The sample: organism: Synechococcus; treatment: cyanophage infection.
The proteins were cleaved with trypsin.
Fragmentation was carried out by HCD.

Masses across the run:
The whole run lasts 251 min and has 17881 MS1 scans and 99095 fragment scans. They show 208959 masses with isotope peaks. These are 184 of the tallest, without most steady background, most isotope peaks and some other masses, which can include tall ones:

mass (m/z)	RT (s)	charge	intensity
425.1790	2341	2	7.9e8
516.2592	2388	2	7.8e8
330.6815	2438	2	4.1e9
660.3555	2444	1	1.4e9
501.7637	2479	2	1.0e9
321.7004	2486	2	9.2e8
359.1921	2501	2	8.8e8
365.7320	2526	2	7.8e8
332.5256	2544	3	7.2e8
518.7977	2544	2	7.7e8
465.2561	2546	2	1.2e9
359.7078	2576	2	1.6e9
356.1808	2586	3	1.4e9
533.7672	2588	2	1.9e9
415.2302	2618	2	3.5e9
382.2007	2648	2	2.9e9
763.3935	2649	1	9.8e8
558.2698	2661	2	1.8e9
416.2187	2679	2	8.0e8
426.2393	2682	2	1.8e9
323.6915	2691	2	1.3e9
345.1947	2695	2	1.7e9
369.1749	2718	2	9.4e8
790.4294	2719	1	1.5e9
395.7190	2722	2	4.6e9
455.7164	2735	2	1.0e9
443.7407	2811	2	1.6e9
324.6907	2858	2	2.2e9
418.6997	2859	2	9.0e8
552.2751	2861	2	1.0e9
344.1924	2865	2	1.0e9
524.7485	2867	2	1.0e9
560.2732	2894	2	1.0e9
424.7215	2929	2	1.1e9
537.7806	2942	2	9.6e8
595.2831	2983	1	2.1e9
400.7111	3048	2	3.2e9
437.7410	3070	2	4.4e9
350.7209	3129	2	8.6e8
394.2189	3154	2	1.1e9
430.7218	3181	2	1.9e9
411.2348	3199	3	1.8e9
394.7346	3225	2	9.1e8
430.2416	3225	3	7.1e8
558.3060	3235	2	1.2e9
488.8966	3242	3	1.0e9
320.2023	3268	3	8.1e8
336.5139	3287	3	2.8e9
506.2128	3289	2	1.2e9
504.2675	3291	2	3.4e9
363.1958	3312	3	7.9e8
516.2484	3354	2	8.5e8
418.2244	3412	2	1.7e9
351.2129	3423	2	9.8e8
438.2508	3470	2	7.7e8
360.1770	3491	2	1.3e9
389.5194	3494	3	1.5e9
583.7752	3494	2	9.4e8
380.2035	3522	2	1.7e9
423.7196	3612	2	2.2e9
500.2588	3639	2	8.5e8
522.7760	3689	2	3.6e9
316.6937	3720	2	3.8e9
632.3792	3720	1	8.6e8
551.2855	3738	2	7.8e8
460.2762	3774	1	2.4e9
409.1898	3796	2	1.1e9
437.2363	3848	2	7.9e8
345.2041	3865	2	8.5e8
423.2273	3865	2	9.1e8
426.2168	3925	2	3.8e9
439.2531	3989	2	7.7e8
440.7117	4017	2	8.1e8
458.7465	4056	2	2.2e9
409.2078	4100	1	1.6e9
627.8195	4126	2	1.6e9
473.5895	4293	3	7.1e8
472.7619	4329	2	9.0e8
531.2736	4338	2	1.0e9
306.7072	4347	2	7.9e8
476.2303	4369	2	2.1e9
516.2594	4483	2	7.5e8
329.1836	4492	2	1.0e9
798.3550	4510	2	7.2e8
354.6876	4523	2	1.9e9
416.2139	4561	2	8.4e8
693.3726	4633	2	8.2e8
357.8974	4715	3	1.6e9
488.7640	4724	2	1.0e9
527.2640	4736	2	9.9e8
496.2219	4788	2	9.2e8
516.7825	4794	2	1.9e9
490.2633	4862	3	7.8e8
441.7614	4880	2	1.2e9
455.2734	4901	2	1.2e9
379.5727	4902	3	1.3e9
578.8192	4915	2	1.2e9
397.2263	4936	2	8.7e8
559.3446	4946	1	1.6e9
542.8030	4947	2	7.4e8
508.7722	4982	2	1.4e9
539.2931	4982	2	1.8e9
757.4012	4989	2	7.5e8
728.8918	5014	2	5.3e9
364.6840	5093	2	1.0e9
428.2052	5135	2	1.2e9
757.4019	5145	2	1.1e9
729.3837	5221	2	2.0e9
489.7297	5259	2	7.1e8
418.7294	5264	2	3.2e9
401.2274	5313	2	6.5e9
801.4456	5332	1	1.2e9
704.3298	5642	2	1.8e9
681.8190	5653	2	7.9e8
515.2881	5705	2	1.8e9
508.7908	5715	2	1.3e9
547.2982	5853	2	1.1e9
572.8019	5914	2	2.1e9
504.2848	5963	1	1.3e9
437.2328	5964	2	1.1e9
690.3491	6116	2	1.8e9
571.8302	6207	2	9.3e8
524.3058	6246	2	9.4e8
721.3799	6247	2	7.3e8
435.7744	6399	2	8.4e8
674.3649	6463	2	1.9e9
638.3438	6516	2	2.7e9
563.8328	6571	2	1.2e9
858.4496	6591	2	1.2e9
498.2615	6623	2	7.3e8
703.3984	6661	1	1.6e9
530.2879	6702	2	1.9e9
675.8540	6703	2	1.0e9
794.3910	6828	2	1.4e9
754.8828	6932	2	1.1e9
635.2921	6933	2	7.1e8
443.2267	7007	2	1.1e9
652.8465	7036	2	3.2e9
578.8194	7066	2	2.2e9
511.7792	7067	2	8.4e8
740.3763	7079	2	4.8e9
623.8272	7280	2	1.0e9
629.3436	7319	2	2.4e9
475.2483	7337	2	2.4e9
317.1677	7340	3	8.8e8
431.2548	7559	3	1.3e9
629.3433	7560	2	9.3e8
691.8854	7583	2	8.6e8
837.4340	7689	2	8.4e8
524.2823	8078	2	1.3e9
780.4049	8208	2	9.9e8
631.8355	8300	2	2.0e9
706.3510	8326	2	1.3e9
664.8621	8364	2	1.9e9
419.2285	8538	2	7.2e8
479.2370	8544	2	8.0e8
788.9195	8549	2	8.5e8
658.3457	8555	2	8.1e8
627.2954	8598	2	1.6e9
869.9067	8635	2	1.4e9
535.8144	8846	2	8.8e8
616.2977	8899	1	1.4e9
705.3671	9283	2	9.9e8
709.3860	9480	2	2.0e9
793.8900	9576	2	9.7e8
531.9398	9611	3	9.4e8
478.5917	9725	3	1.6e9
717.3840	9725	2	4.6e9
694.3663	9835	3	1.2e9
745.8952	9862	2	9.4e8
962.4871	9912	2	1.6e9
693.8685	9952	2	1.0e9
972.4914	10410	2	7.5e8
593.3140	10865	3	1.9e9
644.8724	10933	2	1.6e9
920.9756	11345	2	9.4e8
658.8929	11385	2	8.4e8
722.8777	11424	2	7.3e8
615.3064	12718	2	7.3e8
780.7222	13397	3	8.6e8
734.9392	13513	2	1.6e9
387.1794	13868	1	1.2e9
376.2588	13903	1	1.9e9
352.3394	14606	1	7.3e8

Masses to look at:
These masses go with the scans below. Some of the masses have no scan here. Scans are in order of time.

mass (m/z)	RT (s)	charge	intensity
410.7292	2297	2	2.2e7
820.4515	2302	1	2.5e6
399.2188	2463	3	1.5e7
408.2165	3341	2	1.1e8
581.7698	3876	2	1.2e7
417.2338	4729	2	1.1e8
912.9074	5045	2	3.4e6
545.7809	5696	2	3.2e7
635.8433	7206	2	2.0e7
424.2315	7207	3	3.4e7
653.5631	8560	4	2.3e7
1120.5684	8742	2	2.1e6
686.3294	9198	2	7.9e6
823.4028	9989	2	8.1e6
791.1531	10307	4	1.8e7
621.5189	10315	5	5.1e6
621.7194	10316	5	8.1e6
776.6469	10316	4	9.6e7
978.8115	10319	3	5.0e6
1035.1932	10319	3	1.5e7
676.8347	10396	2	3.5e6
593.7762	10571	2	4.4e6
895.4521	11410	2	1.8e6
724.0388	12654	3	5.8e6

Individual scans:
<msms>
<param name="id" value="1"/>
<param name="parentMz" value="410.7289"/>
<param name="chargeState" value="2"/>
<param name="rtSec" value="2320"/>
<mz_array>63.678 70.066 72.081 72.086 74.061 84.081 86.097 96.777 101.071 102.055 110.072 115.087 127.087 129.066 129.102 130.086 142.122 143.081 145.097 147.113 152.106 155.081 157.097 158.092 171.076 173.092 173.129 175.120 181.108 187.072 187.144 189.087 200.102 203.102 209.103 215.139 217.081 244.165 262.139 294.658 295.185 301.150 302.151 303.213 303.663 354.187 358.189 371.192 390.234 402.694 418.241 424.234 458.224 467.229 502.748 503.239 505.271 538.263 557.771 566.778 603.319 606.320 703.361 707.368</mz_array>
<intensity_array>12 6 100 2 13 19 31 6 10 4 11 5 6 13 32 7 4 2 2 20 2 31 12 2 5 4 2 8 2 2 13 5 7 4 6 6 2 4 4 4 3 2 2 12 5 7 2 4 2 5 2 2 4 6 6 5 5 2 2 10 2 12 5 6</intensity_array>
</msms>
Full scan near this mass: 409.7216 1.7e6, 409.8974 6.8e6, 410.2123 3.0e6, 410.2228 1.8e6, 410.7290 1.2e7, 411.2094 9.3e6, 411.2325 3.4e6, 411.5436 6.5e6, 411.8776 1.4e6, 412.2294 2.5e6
Proposed peptides:
- LTTSDKR	99%
Peak annotations:
* 86.097 = imm L/I
* 84.081 = imm K-NH3
* 187.144 = a2+
* 74.061 = imm T
* 303.213 = y2+
* 606.320 = y5+
* 175.120 = y1+
* 354.187 = y6++
* 215.139 = b2+
* 707.368 = y6+
* 303.663 = y5++
* 505.271 = y4+
* 294.658 = y5-H2O++
* 418.241 = y3+
* 158.092 = y1-NH3+

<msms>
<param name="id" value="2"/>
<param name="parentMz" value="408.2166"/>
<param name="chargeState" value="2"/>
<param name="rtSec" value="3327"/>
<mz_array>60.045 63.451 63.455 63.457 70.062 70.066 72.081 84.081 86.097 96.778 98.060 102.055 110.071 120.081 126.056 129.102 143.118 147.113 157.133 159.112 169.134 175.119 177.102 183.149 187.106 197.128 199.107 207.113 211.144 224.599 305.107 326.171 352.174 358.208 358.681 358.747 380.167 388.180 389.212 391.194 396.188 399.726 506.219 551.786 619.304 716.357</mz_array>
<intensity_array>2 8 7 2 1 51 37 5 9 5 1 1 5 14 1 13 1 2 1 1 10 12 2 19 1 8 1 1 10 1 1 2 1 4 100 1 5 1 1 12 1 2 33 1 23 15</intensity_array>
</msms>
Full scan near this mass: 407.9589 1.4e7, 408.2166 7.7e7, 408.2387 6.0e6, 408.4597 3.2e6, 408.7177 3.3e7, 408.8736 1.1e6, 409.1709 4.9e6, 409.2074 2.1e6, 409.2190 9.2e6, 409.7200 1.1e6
Proposed peptides:
- VPLDSER	90%
Peak annotations:
* 358.681 = y6++
* 70.066 = imm P
* 72.081 = imm V
* 506.219 = y4+
* 619.304 = y5+
* 183.149 = int. PL-CO
* 716.357 = y6+
* 391.194 = y3+
* 175.119 = y1+
* 211.144 = int. PL
* 169.134 = a2+
* 86.097 = imm L/I
* 197.128 = b2+
* 60.045 = imm S
* 326.171 = int. PLD
* 102.055 = imm E

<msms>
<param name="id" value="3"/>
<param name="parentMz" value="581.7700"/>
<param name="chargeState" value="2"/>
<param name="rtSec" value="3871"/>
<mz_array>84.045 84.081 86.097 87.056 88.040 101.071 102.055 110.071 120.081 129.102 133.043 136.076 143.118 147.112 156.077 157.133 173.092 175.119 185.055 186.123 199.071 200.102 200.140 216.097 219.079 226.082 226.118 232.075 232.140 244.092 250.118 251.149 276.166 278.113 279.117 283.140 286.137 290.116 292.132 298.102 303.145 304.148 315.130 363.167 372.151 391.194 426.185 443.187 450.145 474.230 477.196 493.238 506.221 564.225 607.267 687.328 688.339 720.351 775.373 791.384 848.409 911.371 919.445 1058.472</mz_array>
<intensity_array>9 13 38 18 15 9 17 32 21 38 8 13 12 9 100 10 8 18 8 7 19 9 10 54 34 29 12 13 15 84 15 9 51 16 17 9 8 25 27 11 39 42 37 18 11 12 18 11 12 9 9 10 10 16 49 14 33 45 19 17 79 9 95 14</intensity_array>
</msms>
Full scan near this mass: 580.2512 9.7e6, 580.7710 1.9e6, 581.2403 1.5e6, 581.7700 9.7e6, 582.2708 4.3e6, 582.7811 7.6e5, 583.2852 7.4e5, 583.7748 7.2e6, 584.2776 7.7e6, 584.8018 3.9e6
Proposed peptides:
- NEAGAITDDTR	99%
Peak annotations:
* 919.445 = y9+
* 244.092 = b2+
* 848.409 = y8+
* 216.097 = a2+
* 276.166 = y2+
* 607.267 = y5+
* 720.351 = y6+
* 86.097 = imm L/I
* 315.130 = b3+
* 226.082 = b2-H2O+
* 87.056 = a1+
* 175.119 = y1+
* 102.055 = imm E
* 791.384 = y7+
* 88.040 = imm D
* 391.194 = y3+
* 443.187 = b5+
* 298.102 = b3-NH3+
* 372.151 = b4+
* 506.221 = y4+
* 84.045 = imm E-H2O
* 200.102 = int. AGA

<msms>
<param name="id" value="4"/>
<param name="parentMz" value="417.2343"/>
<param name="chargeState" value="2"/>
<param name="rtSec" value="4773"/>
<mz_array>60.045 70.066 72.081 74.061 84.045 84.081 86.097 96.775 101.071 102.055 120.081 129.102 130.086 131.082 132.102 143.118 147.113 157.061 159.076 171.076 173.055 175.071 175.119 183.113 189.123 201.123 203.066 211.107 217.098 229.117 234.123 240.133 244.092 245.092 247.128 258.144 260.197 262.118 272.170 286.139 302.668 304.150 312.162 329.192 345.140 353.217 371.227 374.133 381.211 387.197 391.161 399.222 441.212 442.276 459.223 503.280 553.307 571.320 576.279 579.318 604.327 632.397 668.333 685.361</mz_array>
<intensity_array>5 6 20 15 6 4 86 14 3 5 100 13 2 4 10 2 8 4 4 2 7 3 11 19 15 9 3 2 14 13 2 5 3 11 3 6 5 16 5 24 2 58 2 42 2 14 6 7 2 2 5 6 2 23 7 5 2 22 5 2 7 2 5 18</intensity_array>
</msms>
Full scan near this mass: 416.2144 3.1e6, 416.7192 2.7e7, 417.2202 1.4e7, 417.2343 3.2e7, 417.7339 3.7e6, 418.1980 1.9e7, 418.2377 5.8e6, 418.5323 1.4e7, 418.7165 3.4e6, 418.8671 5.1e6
Proposed peptides: no peptide assigned

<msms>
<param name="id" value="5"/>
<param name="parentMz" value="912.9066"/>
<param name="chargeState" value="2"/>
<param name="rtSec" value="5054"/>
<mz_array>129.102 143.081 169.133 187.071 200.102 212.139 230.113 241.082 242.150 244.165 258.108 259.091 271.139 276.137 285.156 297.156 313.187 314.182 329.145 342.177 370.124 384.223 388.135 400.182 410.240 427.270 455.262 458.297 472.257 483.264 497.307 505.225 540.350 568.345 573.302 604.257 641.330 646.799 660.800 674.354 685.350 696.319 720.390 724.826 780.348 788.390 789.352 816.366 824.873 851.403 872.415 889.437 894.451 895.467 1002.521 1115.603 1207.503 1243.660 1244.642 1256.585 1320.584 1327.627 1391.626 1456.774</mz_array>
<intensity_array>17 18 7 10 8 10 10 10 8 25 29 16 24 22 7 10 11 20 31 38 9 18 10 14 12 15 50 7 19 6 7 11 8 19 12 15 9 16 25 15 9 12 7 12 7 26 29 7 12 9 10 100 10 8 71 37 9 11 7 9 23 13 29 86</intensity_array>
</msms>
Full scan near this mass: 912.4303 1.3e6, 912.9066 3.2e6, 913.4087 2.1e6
Proposed peptides:
- KM[+15.9949]PVTTGDC[+57.0215]SNIAGEAAS	98%
Peak annotations:
* 329.145 = int. AGEA
* 1391.626 = b13+
* 258.108 = int. AGE
* 789.352 = b15++
* 660.800 = b12++
* 1320.584 = b12+
* 276.137 = b2+
* 472.257 = b4+
* 604.257 = b11++
* 674.354 = b6+
* 1327.627 = b13-CH4SO+
* 696.319 = b13++
* 573.302 = b5+
* 824.873 = b16++
* 724.826 = b14++
* 505.225 = y6+
* 212.139 = b2-CH4SO+
* 230.113 = y3-H2O+
* 1207.503 = b11+
* 1256.585 = b12-CH4SO+
* 242.150 = int. IAG
* 816.366 = b16-NH3++
* 780.348 = b15-H2O++

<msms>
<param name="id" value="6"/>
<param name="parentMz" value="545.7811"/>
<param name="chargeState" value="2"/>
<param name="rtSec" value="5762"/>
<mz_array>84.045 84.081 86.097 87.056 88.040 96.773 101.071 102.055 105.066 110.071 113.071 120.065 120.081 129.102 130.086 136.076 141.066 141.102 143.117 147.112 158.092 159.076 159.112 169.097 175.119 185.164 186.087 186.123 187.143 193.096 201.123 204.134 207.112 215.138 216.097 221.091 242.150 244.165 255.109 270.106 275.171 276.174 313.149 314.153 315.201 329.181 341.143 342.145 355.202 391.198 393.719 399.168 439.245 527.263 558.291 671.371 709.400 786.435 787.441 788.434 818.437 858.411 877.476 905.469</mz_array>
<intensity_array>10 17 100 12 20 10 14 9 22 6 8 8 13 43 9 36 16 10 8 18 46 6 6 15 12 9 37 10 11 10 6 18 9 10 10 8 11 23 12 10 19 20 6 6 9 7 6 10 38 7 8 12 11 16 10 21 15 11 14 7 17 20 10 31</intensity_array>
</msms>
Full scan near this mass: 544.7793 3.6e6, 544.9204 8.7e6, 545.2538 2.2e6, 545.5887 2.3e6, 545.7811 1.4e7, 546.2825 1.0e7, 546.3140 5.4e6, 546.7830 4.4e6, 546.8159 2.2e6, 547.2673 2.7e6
Proposed peptides:
- NASFINEAPK	99%
Peak annotations:
* 86.097 = imm L/I
* 158.092 = a2+
* 129.102 = y1-H2O+
* 186.087 = b2+
* 905.469 = y8+
* 244.165 = y2+
* 671.371 = y6+
* 147.112 = y1+
* 84.081 = imm K-NH3
* 818.437 = y7+
* 120.081 = imm F
* 255.109 = b3-H2O+
* 87.056 = a1+
* 558.291 = y5+
* 84.045 = imm E-H2O
* 102.055 = imm E
* 130.086 = y1-NH3+
* 315.201 = y3+

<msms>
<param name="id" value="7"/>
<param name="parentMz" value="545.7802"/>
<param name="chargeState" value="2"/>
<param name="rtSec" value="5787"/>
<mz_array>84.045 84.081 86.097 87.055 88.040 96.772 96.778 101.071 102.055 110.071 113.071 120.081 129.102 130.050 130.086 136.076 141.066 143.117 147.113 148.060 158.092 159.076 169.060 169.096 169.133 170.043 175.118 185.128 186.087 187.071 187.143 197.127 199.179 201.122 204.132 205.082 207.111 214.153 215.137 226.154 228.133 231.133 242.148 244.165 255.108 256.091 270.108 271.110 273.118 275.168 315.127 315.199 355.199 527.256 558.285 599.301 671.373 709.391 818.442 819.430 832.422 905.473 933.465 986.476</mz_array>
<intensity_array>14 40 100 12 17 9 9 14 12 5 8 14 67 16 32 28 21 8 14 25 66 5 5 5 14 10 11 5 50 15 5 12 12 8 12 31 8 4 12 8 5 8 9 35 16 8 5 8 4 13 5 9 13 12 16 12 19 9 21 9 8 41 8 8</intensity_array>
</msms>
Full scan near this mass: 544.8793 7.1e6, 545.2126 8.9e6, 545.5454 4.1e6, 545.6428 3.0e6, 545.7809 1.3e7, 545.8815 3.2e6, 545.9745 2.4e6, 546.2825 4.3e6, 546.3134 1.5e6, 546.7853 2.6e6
Same precursor as scan 6 and at about the same time. The peaks in common include that scan's b2+, y1+, y2+, y3+, y5+, y6+, y7+ and y8+.
Proposed peptides:
- NASFINEAPK	99%
Peak annotations:
* 86.097 = imm L/I
* 129.102 = y1-H2O+
* 158.092 = a2+
* 186.087 = b2+
* 905.473 = y8+
* 84.081 = imm K-NH3
* 244.165 = y2+
* 130.086 = y1-NH3+
* 818.442 = y7+
* 141.066 = int. AS-H2O
* 671.373 = y6+
* 558.285 = y5+
* 255.108 = b3-H2O+
* 120.081 = imm F
* 84.045 = imm E-H2O
* 147.113 = y1+
* 87.055 = a1+
* 102.055 = imm E
* 315.199 = y3+
* 226.154 = y2-H2O+
* 256.091 = b3-NH3+
* 228.133 = int. IN
* 169.060 = b2-NH3+
* 169.096 = int. AP
* 159.076 = int. AS
* 315.127 = int. NEA
* 273.118 = b3+

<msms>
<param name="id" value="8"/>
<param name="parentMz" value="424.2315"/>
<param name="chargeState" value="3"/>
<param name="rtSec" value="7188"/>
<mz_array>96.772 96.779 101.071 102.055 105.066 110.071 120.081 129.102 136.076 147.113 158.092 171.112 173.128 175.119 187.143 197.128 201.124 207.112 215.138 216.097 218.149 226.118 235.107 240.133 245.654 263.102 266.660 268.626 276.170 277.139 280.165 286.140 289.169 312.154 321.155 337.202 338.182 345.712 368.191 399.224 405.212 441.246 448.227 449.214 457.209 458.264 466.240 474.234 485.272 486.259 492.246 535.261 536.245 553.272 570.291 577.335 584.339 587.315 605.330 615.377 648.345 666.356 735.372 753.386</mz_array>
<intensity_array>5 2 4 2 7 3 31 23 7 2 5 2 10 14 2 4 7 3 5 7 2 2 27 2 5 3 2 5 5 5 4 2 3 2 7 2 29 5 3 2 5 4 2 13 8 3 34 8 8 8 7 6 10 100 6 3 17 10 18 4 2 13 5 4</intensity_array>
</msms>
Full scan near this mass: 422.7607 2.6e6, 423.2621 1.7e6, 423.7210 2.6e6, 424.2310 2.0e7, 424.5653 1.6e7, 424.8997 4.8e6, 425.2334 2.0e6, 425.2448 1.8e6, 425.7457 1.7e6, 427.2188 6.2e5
Proposed peptides:
- FKEISLSQYR	98%
Peak annotations:
* 553.272 = y4+
* 466.240 = y3+
* 120.081 = imm F
* 338.182 = y2+
* 605.330 = b5+
* 175.119 = y1+
* 666.356 = y5+
* 449.214 = y3-NH3+
* 536.245 = y4-NH3+
* 587.315 = b5-H2O+
* 173.128 = int. IS-CO
* 216.097 = int. SQ
* 136.076 = imm Y
* 201.124 = int. IS
* 321.155 = y2-NH3+
* 492.246 = int. LSQY
* 535.261 = y4-H2O+
* 276.170 = b2+
* 268.626 = y4-NH3++
* 405.212 = b3+
* 735.372 = y6-H2O+
* 277.139 = y4++
* 158.092 = y1-NH3+
* 101.071 = imm Q
* 753.386 = y6+
* 577.335 = a5+
* 368.191 = y6-H2O++
* 102.055 = imm E
* 648.345 = y5-H2O+
* 448.227 = y3-H2O+

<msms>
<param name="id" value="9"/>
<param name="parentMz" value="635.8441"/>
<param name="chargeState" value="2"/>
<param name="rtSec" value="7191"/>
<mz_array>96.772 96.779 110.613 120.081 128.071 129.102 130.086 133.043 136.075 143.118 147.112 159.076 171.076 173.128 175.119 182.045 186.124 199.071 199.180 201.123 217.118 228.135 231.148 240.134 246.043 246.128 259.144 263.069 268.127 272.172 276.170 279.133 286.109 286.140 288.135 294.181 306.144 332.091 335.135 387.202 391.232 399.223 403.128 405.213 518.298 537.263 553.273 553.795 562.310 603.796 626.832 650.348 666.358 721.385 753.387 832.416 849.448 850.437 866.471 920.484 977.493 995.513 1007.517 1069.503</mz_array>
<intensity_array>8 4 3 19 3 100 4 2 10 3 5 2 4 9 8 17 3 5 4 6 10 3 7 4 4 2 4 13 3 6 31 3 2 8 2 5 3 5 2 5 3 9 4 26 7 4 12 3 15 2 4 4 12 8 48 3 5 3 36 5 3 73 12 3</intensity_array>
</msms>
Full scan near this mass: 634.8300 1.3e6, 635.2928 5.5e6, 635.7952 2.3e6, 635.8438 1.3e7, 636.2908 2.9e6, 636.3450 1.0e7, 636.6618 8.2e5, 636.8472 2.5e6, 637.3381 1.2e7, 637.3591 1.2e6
Same neutral mass as scan 8, in a different charge state and at about the same time. The peaks in common include scan 8's b2+, b3+, y1+, y4+, y5+ and y6+.
Proposed peptides:
- FKEISLSQYR	99%
Peak annotations:
* 995.513 = y8+
* 753.387 = y6+
* 866.471 = y7+
* 276.170 = b2+
* 405.213 = b3+
* 120.081 = imm F
* 562.310 = y9++
* 666.358 = y5+
* 553.273 = y4+
* 136.075 = imm Y
* 173.128 = int. IS-CO
* 175.119 = y1+
* 518.298 = b4+
* 201.123 = int. IS
* 849.448 = y7-NH3+
* 387.202 = b3-H2O+
* 259.144 = b2-NH3+
* 626.832 = p-H2O++
* 553.795 = y9-NH3++
* 977.493 = y8-H2O+

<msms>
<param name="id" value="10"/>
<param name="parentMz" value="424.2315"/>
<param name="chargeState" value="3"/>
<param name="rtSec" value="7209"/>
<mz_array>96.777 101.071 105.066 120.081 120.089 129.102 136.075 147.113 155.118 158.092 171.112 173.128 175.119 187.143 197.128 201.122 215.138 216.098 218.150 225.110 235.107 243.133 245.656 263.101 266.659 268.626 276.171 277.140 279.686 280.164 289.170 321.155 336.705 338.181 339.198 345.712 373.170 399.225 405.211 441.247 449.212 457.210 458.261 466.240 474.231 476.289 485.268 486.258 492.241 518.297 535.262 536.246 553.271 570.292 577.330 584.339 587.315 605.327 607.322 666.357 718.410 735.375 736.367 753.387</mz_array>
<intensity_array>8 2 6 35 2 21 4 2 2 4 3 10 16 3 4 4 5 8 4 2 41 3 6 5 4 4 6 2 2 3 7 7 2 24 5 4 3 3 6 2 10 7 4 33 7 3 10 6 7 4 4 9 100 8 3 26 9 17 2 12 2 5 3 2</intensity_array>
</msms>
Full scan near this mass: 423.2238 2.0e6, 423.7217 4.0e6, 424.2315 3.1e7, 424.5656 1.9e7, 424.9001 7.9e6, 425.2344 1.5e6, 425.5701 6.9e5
Same precursor as scan 8 and at about the same time. Recurring here: scan 8's b5+, y1+, y2+, y3+, y4+, y4++, y5+ and y6+.
Proposed peptides:
- FKEISLSQYR	98%
Peak annotations:
* 553.271 = y4+
* 120.081 = imm F
* 466.240 = y3+
* 338.181 = y2+
* 605.327 = b5+
* 175.119 = y1+
* 666.357 = y5+
* 449.212 = y3-NH3+
* 173.128 = int. IS-CO
* 536.246 = y4-NH3+
* 587.315 = b5-H2O+
* 216.098 = int. SQ
* 321.155 = y2-NH3+
* 492.241 = int. LSQY
* 405.211 = b3+
* 276.171 = b2+
* 735.375 = y6-H2O+
* 215.138 = int. EI-CO
* 136.075 = imm Y
* 535.262 = y4-H2O+
* 268.626 = y4-NH3++
* 201.122 = int. IS
* 158.092 = y1-NH3+
* 458.261 = int. KEIS
* 518.297 = b4+
* 577.330 = a5+
* 243.133 = int. EI
* 736.367 = y6-NH3+
* 753.387 = y6+
* 718.410 = b6+
* 101.071 = imm Q
* 277.140 = y4++
* 225.110 = y3-NH3++

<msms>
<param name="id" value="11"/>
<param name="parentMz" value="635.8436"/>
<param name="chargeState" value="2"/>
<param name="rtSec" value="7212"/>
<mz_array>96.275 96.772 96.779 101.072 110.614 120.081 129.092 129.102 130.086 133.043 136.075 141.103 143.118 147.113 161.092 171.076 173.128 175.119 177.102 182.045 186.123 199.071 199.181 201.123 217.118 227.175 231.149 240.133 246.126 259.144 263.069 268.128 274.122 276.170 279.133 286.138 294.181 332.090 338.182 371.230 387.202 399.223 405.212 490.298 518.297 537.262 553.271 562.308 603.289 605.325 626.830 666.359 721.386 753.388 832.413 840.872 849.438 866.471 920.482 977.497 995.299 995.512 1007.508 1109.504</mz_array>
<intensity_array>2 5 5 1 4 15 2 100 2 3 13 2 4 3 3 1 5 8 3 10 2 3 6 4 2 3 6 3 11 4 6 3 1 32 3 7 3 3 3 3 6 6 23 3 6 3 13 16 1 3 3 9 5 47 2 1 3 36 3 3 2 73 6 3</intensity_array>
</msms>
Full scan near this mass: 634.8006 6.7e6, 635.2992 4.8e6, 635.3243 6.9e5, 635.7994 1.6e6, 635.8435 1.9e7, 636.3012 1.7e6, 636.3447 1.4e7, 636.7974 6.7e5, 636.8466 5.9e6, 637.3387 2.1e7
Same neutral mass as scan 8, at another charge and at about the same time. Recurring here: that scan's b2+, b3+, b5+, y1+, y2+, y4+, y5+ and y6+.
Proposed peptides:
- FKEISLSQYR	99%
Peak annotations:
* 995.512 = y8+
* 753.388 = y6+
* 866.471 = y7+
* 276.170 = b2+
* 405.212 = b3+
* 562.308 = y9++
* 120.081 = imm F
* 553.271 = y4+
* 136.075 = imm Y
* 666.359 = y5+
* 175.119 = y1+
* 518.297 = b4+
* 387.202 = b3-H2O+
* 173.128 = int. IS-CO
* 259.144 = b2-NH3+
* 201.123 = int. IS
* 977.497 = y8-H2O+
* 849.438 = y7-NH3+
* 338.182 = y2+
* 371.230 = int. KEI
* 605.325 = b5+
* 490.298 = a4+
* 101.072 = imm Q

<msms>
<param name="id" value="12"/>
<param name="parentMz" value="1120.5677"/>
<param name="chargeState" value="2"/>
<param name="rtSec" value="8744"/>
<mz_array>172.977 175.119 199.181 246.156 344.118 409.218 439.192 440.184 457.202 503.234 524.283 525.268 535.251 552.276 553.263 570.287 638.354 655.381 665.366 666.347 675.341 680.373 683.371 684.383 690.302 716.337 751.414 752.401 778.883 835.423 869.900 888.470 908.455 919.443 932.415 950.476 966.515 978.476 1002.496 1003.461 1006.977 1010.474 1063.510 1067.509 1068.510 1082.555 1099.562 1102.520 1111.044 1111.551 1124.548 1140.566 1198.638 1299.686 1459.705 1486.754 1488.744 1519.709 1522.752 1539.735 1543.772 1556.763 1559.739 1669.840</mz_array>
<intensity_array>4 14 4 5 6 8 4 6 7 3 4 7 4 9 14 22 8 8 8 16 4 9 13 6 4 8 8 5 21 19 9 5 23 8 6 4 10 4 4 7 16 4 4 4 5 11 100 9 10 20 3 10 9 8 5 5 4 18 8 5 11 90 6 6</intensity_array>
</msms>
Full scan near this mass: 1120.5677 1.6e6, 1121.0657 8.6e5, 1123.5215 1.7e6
Proposed peptides:
- LIGGNDLPC[+57.0215]TVPNHASALYAR with an M+1 precursor	99%
Peak annotations:
* 1099.562 = y10+
* 1556.763 = y14+
* 570.287 = b6+
* 778.883 = y14++
* 1111.551 = p-NH3++
* 835.423 = y15++
* 666.347 = b7-NH3+
* 1006.977 = y19++
* 553.263 = b6-NH3+
* 175.119 = y1+
* 683.371 = b7+
* 1082.555 = y10-NH3+
* 1140.566 = b11+
* 1111.044 = p-H2O++
* 552.276 = b6-H2O+
* 680.373 = y6+
* 1198.638 = y11+
* 655.381 = a7+
* 1299.686 = y12+
* 751.414 = y7+
* 665.366 = b7-H2O+
* 409.218 = y3+
* 1669.840 = y15+
* 1559.739 = b15+
* 344.118 = int. GGND
* 888.470 = y8+
* 1459.705 = y13+
* 246.156 = y2+
* 1539.735 = y14-NH3+
* 1488.744 = b14+
* 978.476 = y18++
* 1063.510 = y20++
* 199.181 = a2+
* 1002.496 = y9+

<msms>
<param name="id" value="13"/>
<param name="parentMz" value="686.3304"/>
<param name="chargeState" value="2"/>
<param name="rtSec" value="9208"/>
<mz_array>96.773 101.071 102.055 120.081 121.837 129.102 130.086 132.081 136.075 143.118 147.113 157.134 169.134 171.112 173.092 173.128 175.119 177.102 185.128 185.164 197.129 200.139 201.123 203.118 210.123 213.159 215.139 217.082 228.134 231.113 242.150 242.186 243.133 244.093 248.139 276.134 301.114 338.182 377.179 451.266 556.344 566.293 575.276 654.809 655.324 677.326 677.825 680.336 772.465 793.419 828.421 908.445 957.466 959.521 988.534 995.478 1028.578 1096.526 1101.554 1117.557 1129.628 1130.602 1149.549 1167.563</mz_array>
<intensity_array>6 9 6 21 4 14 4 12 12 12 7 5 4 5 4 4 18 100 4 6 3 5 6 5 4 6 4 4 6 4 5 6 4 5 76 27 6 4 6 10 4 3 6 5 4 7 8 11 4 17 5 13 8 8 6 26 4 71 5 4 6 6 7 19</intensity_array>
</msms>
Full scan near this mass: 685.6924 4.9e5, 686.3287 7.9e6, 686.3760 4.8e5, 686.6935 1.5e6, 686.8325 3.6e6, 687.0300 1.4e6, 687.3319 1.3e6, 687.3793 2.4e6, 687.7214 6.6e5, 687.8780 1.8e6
Proposed peptides:
- [+57.0215]-FATSDLNDLYR	80%
Peak annotations:
* 177.102 = a1+
* 248.139 = a2+
* 1096.526 = y9+
* 276.134 = b2+
* 995.478 = y8+
* 120.081 = imm F
* 1167.563 = y10+
* 175.119 = y1+
* 793.419 = y6+
* 908.445 = y7+
* 136.075 = imm Y
* 680.336 = y5+
* 451.266 = y3+
* 677.825 = p-H2O++ 13C
* 1149.549 = y10-H2O+
* 677.326 = p-H2O++
* 575.276 = y10-H2O++
* 228.134 = int. LN
* 377.179 = b3+
* 200.139 = int. LN-CO
* 173.092 = int. AT
* 338.182 = y2+
* 566.293 = y4+

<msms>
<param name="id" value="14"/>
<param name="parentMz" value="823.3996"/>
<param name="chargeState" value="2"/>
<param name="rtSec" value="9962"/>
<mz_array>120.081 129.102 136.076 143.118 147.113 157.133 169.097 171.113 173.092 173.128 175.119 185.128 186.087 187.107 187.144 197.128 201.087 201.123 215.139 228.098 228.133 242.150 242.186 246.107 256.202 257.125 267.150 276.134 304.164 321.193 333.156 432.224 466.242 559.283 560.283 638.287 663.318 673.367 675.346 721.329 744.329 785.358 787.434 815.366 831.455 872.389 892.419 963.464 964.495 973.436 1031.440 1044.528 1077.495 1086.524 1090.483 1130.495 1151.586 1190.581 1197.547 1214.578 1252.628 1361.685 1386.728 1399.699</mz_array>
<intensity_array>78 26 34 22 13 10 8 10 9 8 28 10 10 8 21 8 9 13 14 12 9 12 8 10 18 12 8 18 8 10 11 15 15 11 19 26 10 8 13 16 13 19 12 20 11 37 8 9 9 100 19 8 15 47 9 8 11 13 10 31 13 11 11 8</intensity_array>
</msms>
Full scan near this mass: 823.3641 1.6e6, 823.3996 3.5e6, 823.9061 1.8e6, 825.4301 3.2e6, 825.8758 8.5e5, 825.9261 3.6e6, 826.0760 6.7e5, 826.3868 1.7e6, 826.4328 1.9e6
Proposed peptides:
- VGFQQITSFGDYQR	99%
Peak annotations:
* 973.436 = y8+
* 120.081 = imm F
* 1086.524 = y9+
* 872.389 = y7+
* 136.076 = imm Y
* 1214.578 = y10+
* 175.119 = y1+
* 638.287 = y5+
* 129.102 = a2+
* 187.144 = int. IT-CO
* 560.283 = b5+
* 785.358 = y6+
* 276.134 = int. FQ
* 432.224 = b4+
* 466.242 = y3+
* 215.139 = int. IT
* 242.150 = int. QI
* 257.125 = int. QQ
* 333.156 = int. GFQ
* 1197.547 = y10-NH3+
* 673.367 = b6+
* 304.164 = b3+
* 197.128 = int. IT-H2O

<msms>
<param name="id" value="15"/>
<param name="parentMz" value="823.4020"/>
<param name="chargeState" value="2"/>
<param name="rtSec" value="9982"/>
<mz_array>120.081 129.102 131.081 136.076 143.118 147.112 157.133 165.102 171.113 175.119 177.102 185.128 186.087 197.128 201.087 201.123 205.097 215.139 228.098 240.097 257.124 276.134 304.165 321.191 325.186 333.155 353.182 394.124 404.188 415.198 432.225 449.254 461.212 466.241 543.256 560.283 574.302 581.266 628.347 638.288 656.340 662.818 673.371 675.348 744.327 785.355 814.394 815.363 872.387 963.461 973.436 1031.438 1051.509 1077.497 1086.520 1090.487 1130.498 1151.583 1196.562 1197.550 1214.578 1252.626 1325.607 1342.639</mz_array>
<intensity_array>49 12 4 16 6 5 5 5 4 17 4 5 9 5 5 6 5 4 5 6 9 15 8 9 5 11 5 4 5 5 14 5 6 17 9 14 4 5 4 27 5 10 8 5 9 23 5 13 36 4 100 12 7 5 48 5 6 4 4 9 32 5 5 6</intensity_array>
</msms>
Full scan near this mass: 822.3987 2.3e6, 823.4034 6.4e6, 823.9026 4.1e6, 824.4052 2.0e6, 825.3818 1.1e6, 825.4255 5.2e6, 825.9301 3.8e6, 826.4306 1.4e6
Same precursor as scan 14 and at about the same time. Recurring here: scan 14's y1+, y3+, y5+, y6+, y7+, y8+, y9+ and y10+.
Proposed peptides:
- VGFQQITSFGDYQR	99%
Peak annotations:
* 973.436 = y8+
* 120.081 = imm F
* 1086.520 = y9+
* 872.387 = y7+
* 1214.578 = y10+
* 638.288 = y5+
* 785.355 = y6+
* 175.119 = y1+
* 466.241 = y3+
* 136.076 = imm Y
* 276.134 = int. FQ
* 560.283 = b5+
* 432.225 = b4+
* 129.102 = a2+
* 333.155 = int. GFQ
* 662.818 = y11-H2O++
* 257.124 = int. QQ
* 1197.550 = y10-NH3+
* 543.256 = b5-NH3+
* 304.165 = b3+
* 673.371 = b6+
* 461.212 = int. GFQQ
* 1342.639 = y11+
* 205.097 = int. GF
* 656.340 = b6-NH3+
* 581.266 = y4+
* 814.394 = p-H2O++
* 197.128 = int. IT-H2O
* 415.198 = b4-NH3+
* 1325.607 = b12-H2O+
* 1196.562 = y10-H2O+
* 215.139 = int. IT
* 177.102 = int. GF-CO

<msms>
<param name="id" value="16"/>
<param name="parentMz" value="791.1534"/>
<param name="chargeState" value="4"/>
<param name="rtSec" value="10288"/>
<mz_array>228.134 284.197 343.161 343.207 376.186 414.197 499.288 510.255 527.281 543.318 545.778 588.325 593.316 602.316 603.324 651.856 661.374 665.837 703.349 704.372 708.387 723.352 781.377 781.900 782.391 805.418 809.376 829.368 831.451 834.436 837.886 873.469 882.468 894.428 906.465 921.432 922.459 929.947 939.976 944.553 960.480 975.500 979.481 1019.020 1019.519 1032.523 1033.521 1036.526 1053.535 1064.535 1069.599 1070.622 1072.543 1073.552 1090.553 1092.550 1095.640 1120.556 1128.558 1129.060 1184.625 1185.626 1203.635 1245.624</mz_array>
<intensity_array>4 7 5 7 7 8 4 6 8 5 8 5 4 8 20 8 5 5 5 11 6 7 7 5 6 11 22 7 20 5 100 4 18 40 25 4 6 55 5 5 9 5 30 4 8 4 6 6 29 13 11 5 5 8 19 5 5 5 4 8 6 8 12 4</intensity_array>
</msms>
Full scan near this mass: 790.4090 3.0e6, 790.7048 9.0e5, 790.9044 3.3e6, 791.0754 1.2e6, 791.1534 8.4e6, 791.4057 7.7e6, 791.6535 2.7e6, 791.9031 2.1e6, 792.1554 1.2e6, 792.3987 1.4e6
Proposed peptides: unknown

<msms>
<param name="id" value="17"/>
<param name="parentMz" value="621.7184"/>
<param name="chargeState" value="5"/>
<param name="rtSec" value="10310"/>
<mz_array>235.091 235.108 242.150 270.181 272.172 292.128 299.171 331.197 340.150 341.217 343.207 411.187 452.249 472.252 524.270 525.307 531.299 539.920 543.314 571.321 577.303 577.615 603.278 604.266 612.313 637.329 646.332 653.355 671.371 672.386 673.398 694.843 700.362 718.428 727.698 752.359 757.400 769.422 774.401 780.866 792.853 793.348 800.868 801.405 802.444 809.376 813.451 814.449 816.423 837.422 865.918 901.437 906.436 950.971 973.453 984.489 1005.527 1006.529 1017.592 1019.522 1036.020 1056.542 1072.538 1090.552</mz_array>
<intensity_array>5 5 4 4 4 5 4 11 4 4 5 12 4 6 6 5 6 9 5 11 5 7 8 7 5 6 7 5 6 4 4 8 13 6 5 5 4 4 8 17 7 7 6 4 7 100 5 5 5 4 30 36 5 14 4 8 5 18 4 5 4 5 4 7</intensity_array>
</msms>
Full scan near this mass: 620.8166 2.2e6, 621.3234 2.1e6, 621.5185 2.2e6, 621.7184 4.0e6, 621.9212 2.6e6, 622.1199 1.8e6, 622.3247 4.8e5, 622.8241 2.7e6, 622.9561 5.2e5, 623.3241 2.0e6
Proposed peptides:
- ALTTGVQYAQGLVALGGDDEQLEKDNNKR with an M+1 precursor	99%
Peak annotations:
* 809.376 = y14++
* 901.437 = y16++
* 865.918 = y15++
* 780.866 = y13++
* 950.971 = y17++
* 539.920 = y14+++
* 694.843 = y11++
* 577.615 = y15+++
* 646.332 = y5+
* 1090.552 = b11+
* 637.329 = y10++
* 531.299 = y4+
* 800.868 = y14-NH3++
* 671.371 = b7+
* 235.108 = int. YA
* 752.359 = y12++
* 292.128 = int. QY
* 525.307 = b6-H2O+
* 816.423 = b8-H2O+
* 653.355 = b7-H2O+
* 543.314 = b6+
* 270.181 = int. GLV
* 299.171 = int. QGL
* 757.400 = y6-NH3+
* 1036.020 = y19++
* 341.217 = int. GLVA
* 1072.538 = b11-H2O+
* 242.150 = int. QL

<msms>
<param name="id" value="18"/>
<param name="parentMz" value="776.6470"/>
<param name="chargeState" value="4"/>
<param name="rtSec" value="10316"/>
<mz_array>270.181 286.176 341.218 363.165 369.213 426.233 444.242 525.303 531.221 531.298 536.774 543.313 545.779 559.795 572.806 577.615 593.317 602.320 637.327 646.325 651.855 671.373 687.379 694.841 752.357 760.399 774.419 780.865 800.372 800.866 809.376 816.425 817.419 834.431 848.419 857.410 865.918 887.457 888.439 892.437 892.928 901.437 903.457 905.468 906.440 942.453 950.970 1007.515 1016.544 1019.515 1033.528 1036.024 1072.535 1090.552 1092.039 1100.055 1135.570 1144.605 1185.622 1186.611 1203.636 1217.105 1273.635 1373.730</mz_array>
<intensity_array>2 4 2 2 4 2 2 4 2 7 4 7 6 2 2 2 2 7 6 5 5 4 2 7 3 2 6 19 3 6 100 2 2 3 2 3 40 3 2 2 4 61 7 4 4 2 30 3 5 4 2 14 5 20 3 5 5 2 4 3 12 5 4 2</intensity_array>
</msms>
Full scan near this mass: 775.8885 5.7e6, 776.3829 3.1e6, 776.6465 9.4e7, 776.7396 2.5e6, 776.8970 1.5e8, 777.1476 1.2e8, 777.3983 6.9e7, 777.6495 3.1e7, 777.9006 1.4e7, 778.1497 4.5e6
Proposed peptides:
- ALTTGVQYAQGLVALGGDDEQLEKDNNKR	99%
Peak annotations:
* 809.376 = y14++
* 901.437 = y16++
* 865.918 = y15++
* 950.970 = y17++
* 1090.552 = b11+
* 780.865 = y13++
* 1036.024 = y19++
* 1203.636 = b12+
* 531.298 = y4+
* 543.313 = b6+
* 694.841 = y11++
* 903.457 = y7+
* 774.419 = y6+
* 637.327 = y10++
* 800.866 = y14-NH3++
* 1135.570 = y21++
* 1100.055 = y20++
* 646.325 = y5+
* 1016.544 = y8+
* 1072.535 = b11-H2O+
* 1217.105 = y22++
* 286.176 = b3+
* 525.303 = b6-H2O+
* 892.928 = y16-NH3++
* 1185.622 = b12-H2O+
* 671.373 = b7+
* 369.213 = b4-H2O+
* 905.468 = b9+
* 834.431 = b8+
* 1186.611 = b12-NH3+
* 857.410 = y15-NH3++
* 800.372 = y14-H2O++
* 1007.515 = y18++
* 752.357 = y12++
* 577.615 = y15+++
* 341.218 = int. GLVA
* 1373.730 = b14+
* 892.437 = y16-H2O++
* 1033.528 = b10+
* 1144.605 = y9+
* 572.806 = y9++
* 888.439 = b9-NH3+
* 426.233 = b5-H2O+
* 444.242 = b5+
* 363.165 = int. QYA
* 270.181 = int. GLV
* 816.425 = b8-H2O+
* 942.453 = y17-NH3++

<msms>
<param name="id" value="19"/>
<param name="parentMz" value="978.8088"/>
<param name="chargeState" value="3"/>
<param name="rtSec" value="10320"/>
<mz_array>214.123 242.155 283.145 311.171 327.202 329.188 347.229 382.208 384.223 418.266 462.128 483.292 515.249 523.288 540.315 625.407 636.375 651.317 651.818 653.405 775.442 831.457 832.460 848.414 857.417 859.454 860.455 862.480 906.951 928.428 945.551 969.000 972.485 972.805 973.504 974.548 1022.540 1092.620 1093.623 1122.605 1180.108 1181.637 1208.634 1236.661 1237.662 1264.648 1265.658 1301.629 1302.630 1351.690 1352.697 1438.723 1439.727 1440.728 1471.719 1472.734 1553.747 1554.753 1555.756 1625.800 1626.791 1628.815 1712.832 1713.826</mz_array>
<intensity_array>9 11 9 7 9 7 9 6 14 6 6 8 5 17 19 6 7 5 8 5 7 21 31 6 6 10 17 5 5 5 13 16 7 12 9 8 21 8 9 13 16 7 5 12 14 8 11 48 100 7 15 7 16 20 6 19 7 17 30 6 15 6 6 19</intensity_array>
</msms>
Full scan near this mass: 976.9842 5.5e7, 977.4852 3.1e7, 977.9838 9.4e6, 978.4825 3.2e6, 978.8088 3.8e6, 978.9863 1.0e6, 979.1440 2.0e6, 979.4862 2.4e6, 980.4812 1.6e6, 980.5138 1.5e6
Proposed peptides:
- N[+0.9840]GC[+57.0215]EIDSIGAIKDNLSDEQKQELLSR with an M+1 precursor	60%
Peak annotations:
* 1022.540 = y18++
* 1180.108 = y21++
* 1122.605 = y20++
* 972.805 = p-NH3+++
* 1236.661 = y22++
* 972.485 = p-H2O+++
* 462.128 = b4+

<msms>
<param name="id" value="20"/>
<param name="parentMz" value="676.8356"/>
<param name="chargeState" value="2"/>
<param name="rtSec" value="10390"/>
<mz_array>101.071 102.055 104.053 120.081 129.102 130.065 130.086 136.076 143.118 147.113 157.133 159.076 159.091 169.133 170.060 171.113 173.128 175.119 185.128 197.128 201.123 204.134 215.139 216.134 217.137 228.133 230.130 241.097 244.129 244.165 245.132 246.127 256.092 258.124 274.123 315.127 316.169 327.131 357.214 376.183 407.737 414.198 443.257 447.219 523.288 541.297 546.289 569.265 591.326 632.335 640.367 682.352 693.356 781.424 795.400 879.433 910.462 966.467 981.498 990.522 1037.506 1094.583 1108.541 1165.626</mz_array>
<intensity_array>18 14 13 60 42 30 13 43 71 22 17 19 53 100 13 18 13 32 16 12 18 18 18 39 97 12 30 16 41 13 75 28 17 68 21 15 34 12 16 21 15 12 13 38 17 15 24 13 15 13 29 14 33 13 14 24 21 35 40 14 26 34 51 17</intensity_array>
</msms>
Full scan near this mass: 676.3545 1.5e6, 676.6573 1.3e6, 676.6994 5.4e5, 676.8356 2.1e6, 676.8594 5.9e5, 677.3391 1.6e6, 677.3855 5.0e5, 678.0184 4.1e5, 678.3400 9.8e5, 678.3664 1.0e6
Proposed peptides:
- LMAASWFVAGDGK	99%
Peak annotations:
* 217.137 = a2+
* 245.132 = b2+
* 120.081 = imm F
* 159.091 = imm W
* 1108.541 = y11+
* 129.102 = y1-H2O+
* 447.219 = y5+
* 966.467 = y9+
* 316.169 = b3+
* 693.356 = y7+
* 1037.506 = y10+
* 879.433 = y8+
* 546.289 = y6+
* 147.113 = y1+
* 274.123 = int. MAA
* 376.183 = y4+
* 204.134 = y2+
* 130.086 = y1-NH3+
* 104.053 = imm M
* 228.133 = int. VAG

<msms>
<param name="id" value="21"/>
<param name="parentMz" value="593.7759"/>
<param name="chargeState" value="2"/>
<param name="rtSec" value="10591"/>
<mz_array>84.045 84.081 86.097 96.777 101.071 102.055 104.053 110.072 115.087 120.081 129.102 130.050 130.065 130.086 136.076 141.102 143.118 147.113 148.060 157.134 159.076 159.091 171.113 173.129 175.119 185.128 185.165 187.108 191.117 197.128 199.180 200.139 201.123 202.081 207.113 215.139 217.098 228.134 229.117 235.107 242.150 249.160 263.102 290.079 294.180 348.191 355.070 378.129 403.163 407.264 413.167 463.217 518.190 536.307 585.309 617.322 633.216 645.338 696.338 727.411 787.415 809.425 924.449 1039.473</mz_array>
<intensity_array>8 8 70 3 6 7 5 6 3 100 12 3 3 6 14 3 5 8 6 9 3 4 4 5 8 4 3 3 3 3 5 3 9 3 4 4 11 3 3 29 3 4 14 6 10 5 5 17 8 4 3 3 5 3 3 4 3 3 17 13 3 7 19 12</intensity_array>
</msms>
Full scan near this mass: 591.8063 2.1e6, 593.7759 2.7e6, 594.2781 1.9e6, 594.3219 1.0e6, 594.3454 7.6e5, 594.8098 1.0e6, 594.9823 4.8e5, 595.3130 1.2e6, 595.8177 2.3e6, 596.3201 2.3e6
Proposed peptides:
- FDDIC[+57.0215]EIFK	99%
Peak annotations:
* 120.081 = imm F
* 86.097 = imm L/I
* 235.107 = a2+
* 924.449 = y7+
* 696.338 = y5+
* 378.129 = b3+
* 263.102 = b2+
* 1039.473 = y8+
* 129.102 = y1-H2O+
* 294.180 = y2+
* 201.123 = int. DI-CO
* 84.045 = imm E-H2O
* 147.113 = y1+
* 403.163 = int. IC[+57.0215]E
* 84.081 = imm K-NH3
* 809.425 = y6+
* 102.055 = imm E
* 130.086 = y1-NH3+
* 290.079 = int. C[+57.0215]E
* 518.190 = int. DIC[+57.0215]E
* 407.264 = y3+
* 229.117 = int. DI
* 536.307 = y4+

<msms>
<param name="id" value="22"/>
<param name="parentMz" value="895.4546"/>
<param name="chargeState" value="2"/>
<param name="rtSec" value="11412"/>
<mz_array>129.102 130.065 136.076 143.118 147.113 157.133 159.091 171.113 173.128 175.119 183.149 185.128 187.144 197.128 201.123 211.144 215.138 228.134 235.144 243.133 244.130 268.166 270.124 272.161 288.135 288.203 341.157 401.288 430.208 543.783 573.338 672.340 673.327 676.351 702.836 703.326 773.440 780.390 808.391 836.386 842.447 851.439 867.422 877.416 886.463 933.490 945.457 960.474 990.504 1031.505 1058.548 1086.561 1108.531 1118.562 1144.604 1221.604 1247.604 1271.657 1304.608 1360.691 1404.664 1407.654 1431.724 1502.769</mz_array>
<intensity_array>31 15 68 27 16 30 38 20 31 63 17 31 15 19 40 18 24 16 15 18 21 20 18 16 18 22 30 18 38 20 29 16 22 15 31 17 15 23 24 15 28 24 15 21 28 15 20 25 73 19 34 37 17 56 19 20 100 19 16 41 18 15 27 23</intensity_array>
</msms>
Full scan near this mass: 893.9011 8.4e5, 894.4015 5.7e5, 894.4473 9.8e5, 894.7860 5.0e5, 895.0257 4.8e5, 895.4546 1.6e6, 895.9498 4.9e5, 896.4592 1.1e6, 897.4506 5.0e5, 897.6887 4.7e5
Proposed peptides:
- WTAAIEQGC[+57.0215]SIGDLLR	90%
Peak annotations:
* 1247.604 = y11+
* 990.504 = y9+
* 175.119 = y1+
* 1118.562 = y10+
* 1360.691 = y12+
* 430.208 = b4+
* 159.091 = imm W
* 341.157 = b3-H2O+
* 573.338 = y5+
* 1431.724 = y13+
* 1502.769 = y14+
* 288.203 = y2+
* 244.130 = int. TAA
* 270.124 = b2-H2O+
* 288.135 = b2+
* 401.288 = y3+
* 672.340 = b6+
* 933.490 = y8+

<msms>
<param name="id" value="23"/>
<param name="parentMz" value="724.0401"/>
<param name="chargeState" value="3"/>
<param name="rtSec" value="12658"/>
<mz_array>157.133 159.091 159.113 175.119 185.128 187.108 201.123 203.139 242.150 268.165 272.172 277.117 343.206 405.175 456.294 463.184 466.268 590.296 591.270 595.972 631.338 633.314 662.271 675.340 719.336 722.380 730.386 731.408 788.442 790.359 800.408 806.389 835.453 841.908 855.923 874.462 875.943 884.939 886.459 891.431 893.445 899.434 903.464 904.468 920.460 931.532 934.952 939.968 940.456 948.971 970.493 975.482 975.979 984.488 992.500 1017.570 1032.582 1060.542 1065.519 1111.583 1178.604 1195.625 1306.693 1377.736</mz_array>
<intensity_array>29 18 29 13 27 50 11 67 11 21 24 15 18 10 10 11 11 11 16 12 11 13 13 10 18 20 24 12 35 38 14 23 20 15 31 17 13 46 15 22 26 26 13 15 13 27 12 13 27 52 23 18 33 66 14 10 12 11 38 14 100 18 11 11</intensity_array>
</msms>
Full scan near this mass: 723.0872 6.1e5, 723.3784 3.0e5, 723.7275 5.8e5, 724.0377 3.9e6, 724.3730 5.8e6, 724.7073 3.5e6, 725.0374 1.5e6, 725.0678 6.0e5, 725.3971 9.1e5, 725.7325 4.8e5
Proposed peptides:
- VSVGLEHIDDIKADFEQALA	99%
Peak annotations:
* 1178.604 = b11+
* 203.139 = y2+
* 984.488 = b18++
* 948.971 = b17++
* 187.108 = b2+
* 884.939 = b16++
* 1065.519 = b10+
* 975.979 = b18-NH3++
* 159.113 = a2+
* 185.128 = y2-H2O+
* 940.456 = b17-NH3++
* 268.165 = b3-H2O+
* 722.380 = b7+
* 975.482 = y9-NH3+
* 277.117 = int. FE
* 992.500 = y9+
* 875.943 = b16-H2O++
* 939.968 = b17-H2O++
* 1306.693 = b12+
* 463.184 = int. ADFE
* 1377.736 = b13+
* 405.175 = int. FEQ

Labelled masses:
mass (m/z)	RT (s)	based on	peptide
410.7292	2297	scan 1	LTTSDKR
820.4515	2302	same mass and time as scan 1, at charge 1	LTTSDKR
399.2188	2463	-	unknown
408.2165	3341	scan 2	VPLDSER
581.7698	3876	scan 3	NEAGAITDDTR
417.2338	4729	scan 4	unknown
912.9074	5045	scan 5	KM[+15.9949]PVTTGDC[+57.0215]SNIAGEAAS
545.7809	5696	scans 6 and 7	NASFINEAPK
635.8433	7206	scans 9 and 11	FKEISLSQYR
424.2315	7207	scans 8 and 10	FKEISLSQYR
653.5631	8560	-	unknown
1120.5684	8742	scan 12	LIGGNDLPC[+57.0215]TVPNHASALYAR with an M+1 precursor
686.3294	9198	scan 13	[+57.0215]-FATSDLNDLYR (uncertain)
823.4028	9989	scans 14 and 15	VGFQQITSFGDYQR
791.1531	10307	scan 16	unknown
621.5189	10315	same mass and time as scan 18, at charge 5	ALTTGVQYAQGLVALGGDDEQLEKDNNKR
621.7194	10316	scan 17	ALTTGVQYAQGLVALGGDDEQLEKDNNKR with an M+1 precursor
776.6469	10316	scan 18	ALTTGVQYAQGLVALGGDDEQLEKDNNKR
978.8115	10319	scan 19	N[+0.9840]GC[+57.0215]EIDSIGAIKDNLSDEQKQELLSR with an M+1 precursor (uncertain)
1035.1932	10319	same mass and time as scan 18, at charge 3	ALTTGVQYAQGLVALGGDDEQLEKDNNKR
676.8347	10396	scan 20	LMAASWFVAGDGK
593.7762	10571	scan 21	FDDIC[+57.0215]EIFK
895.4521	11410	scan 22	WTAAIEQGC[+57.0215]SIGDLLR
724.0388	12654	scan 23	VSVGLEHIDDIKADFEQALA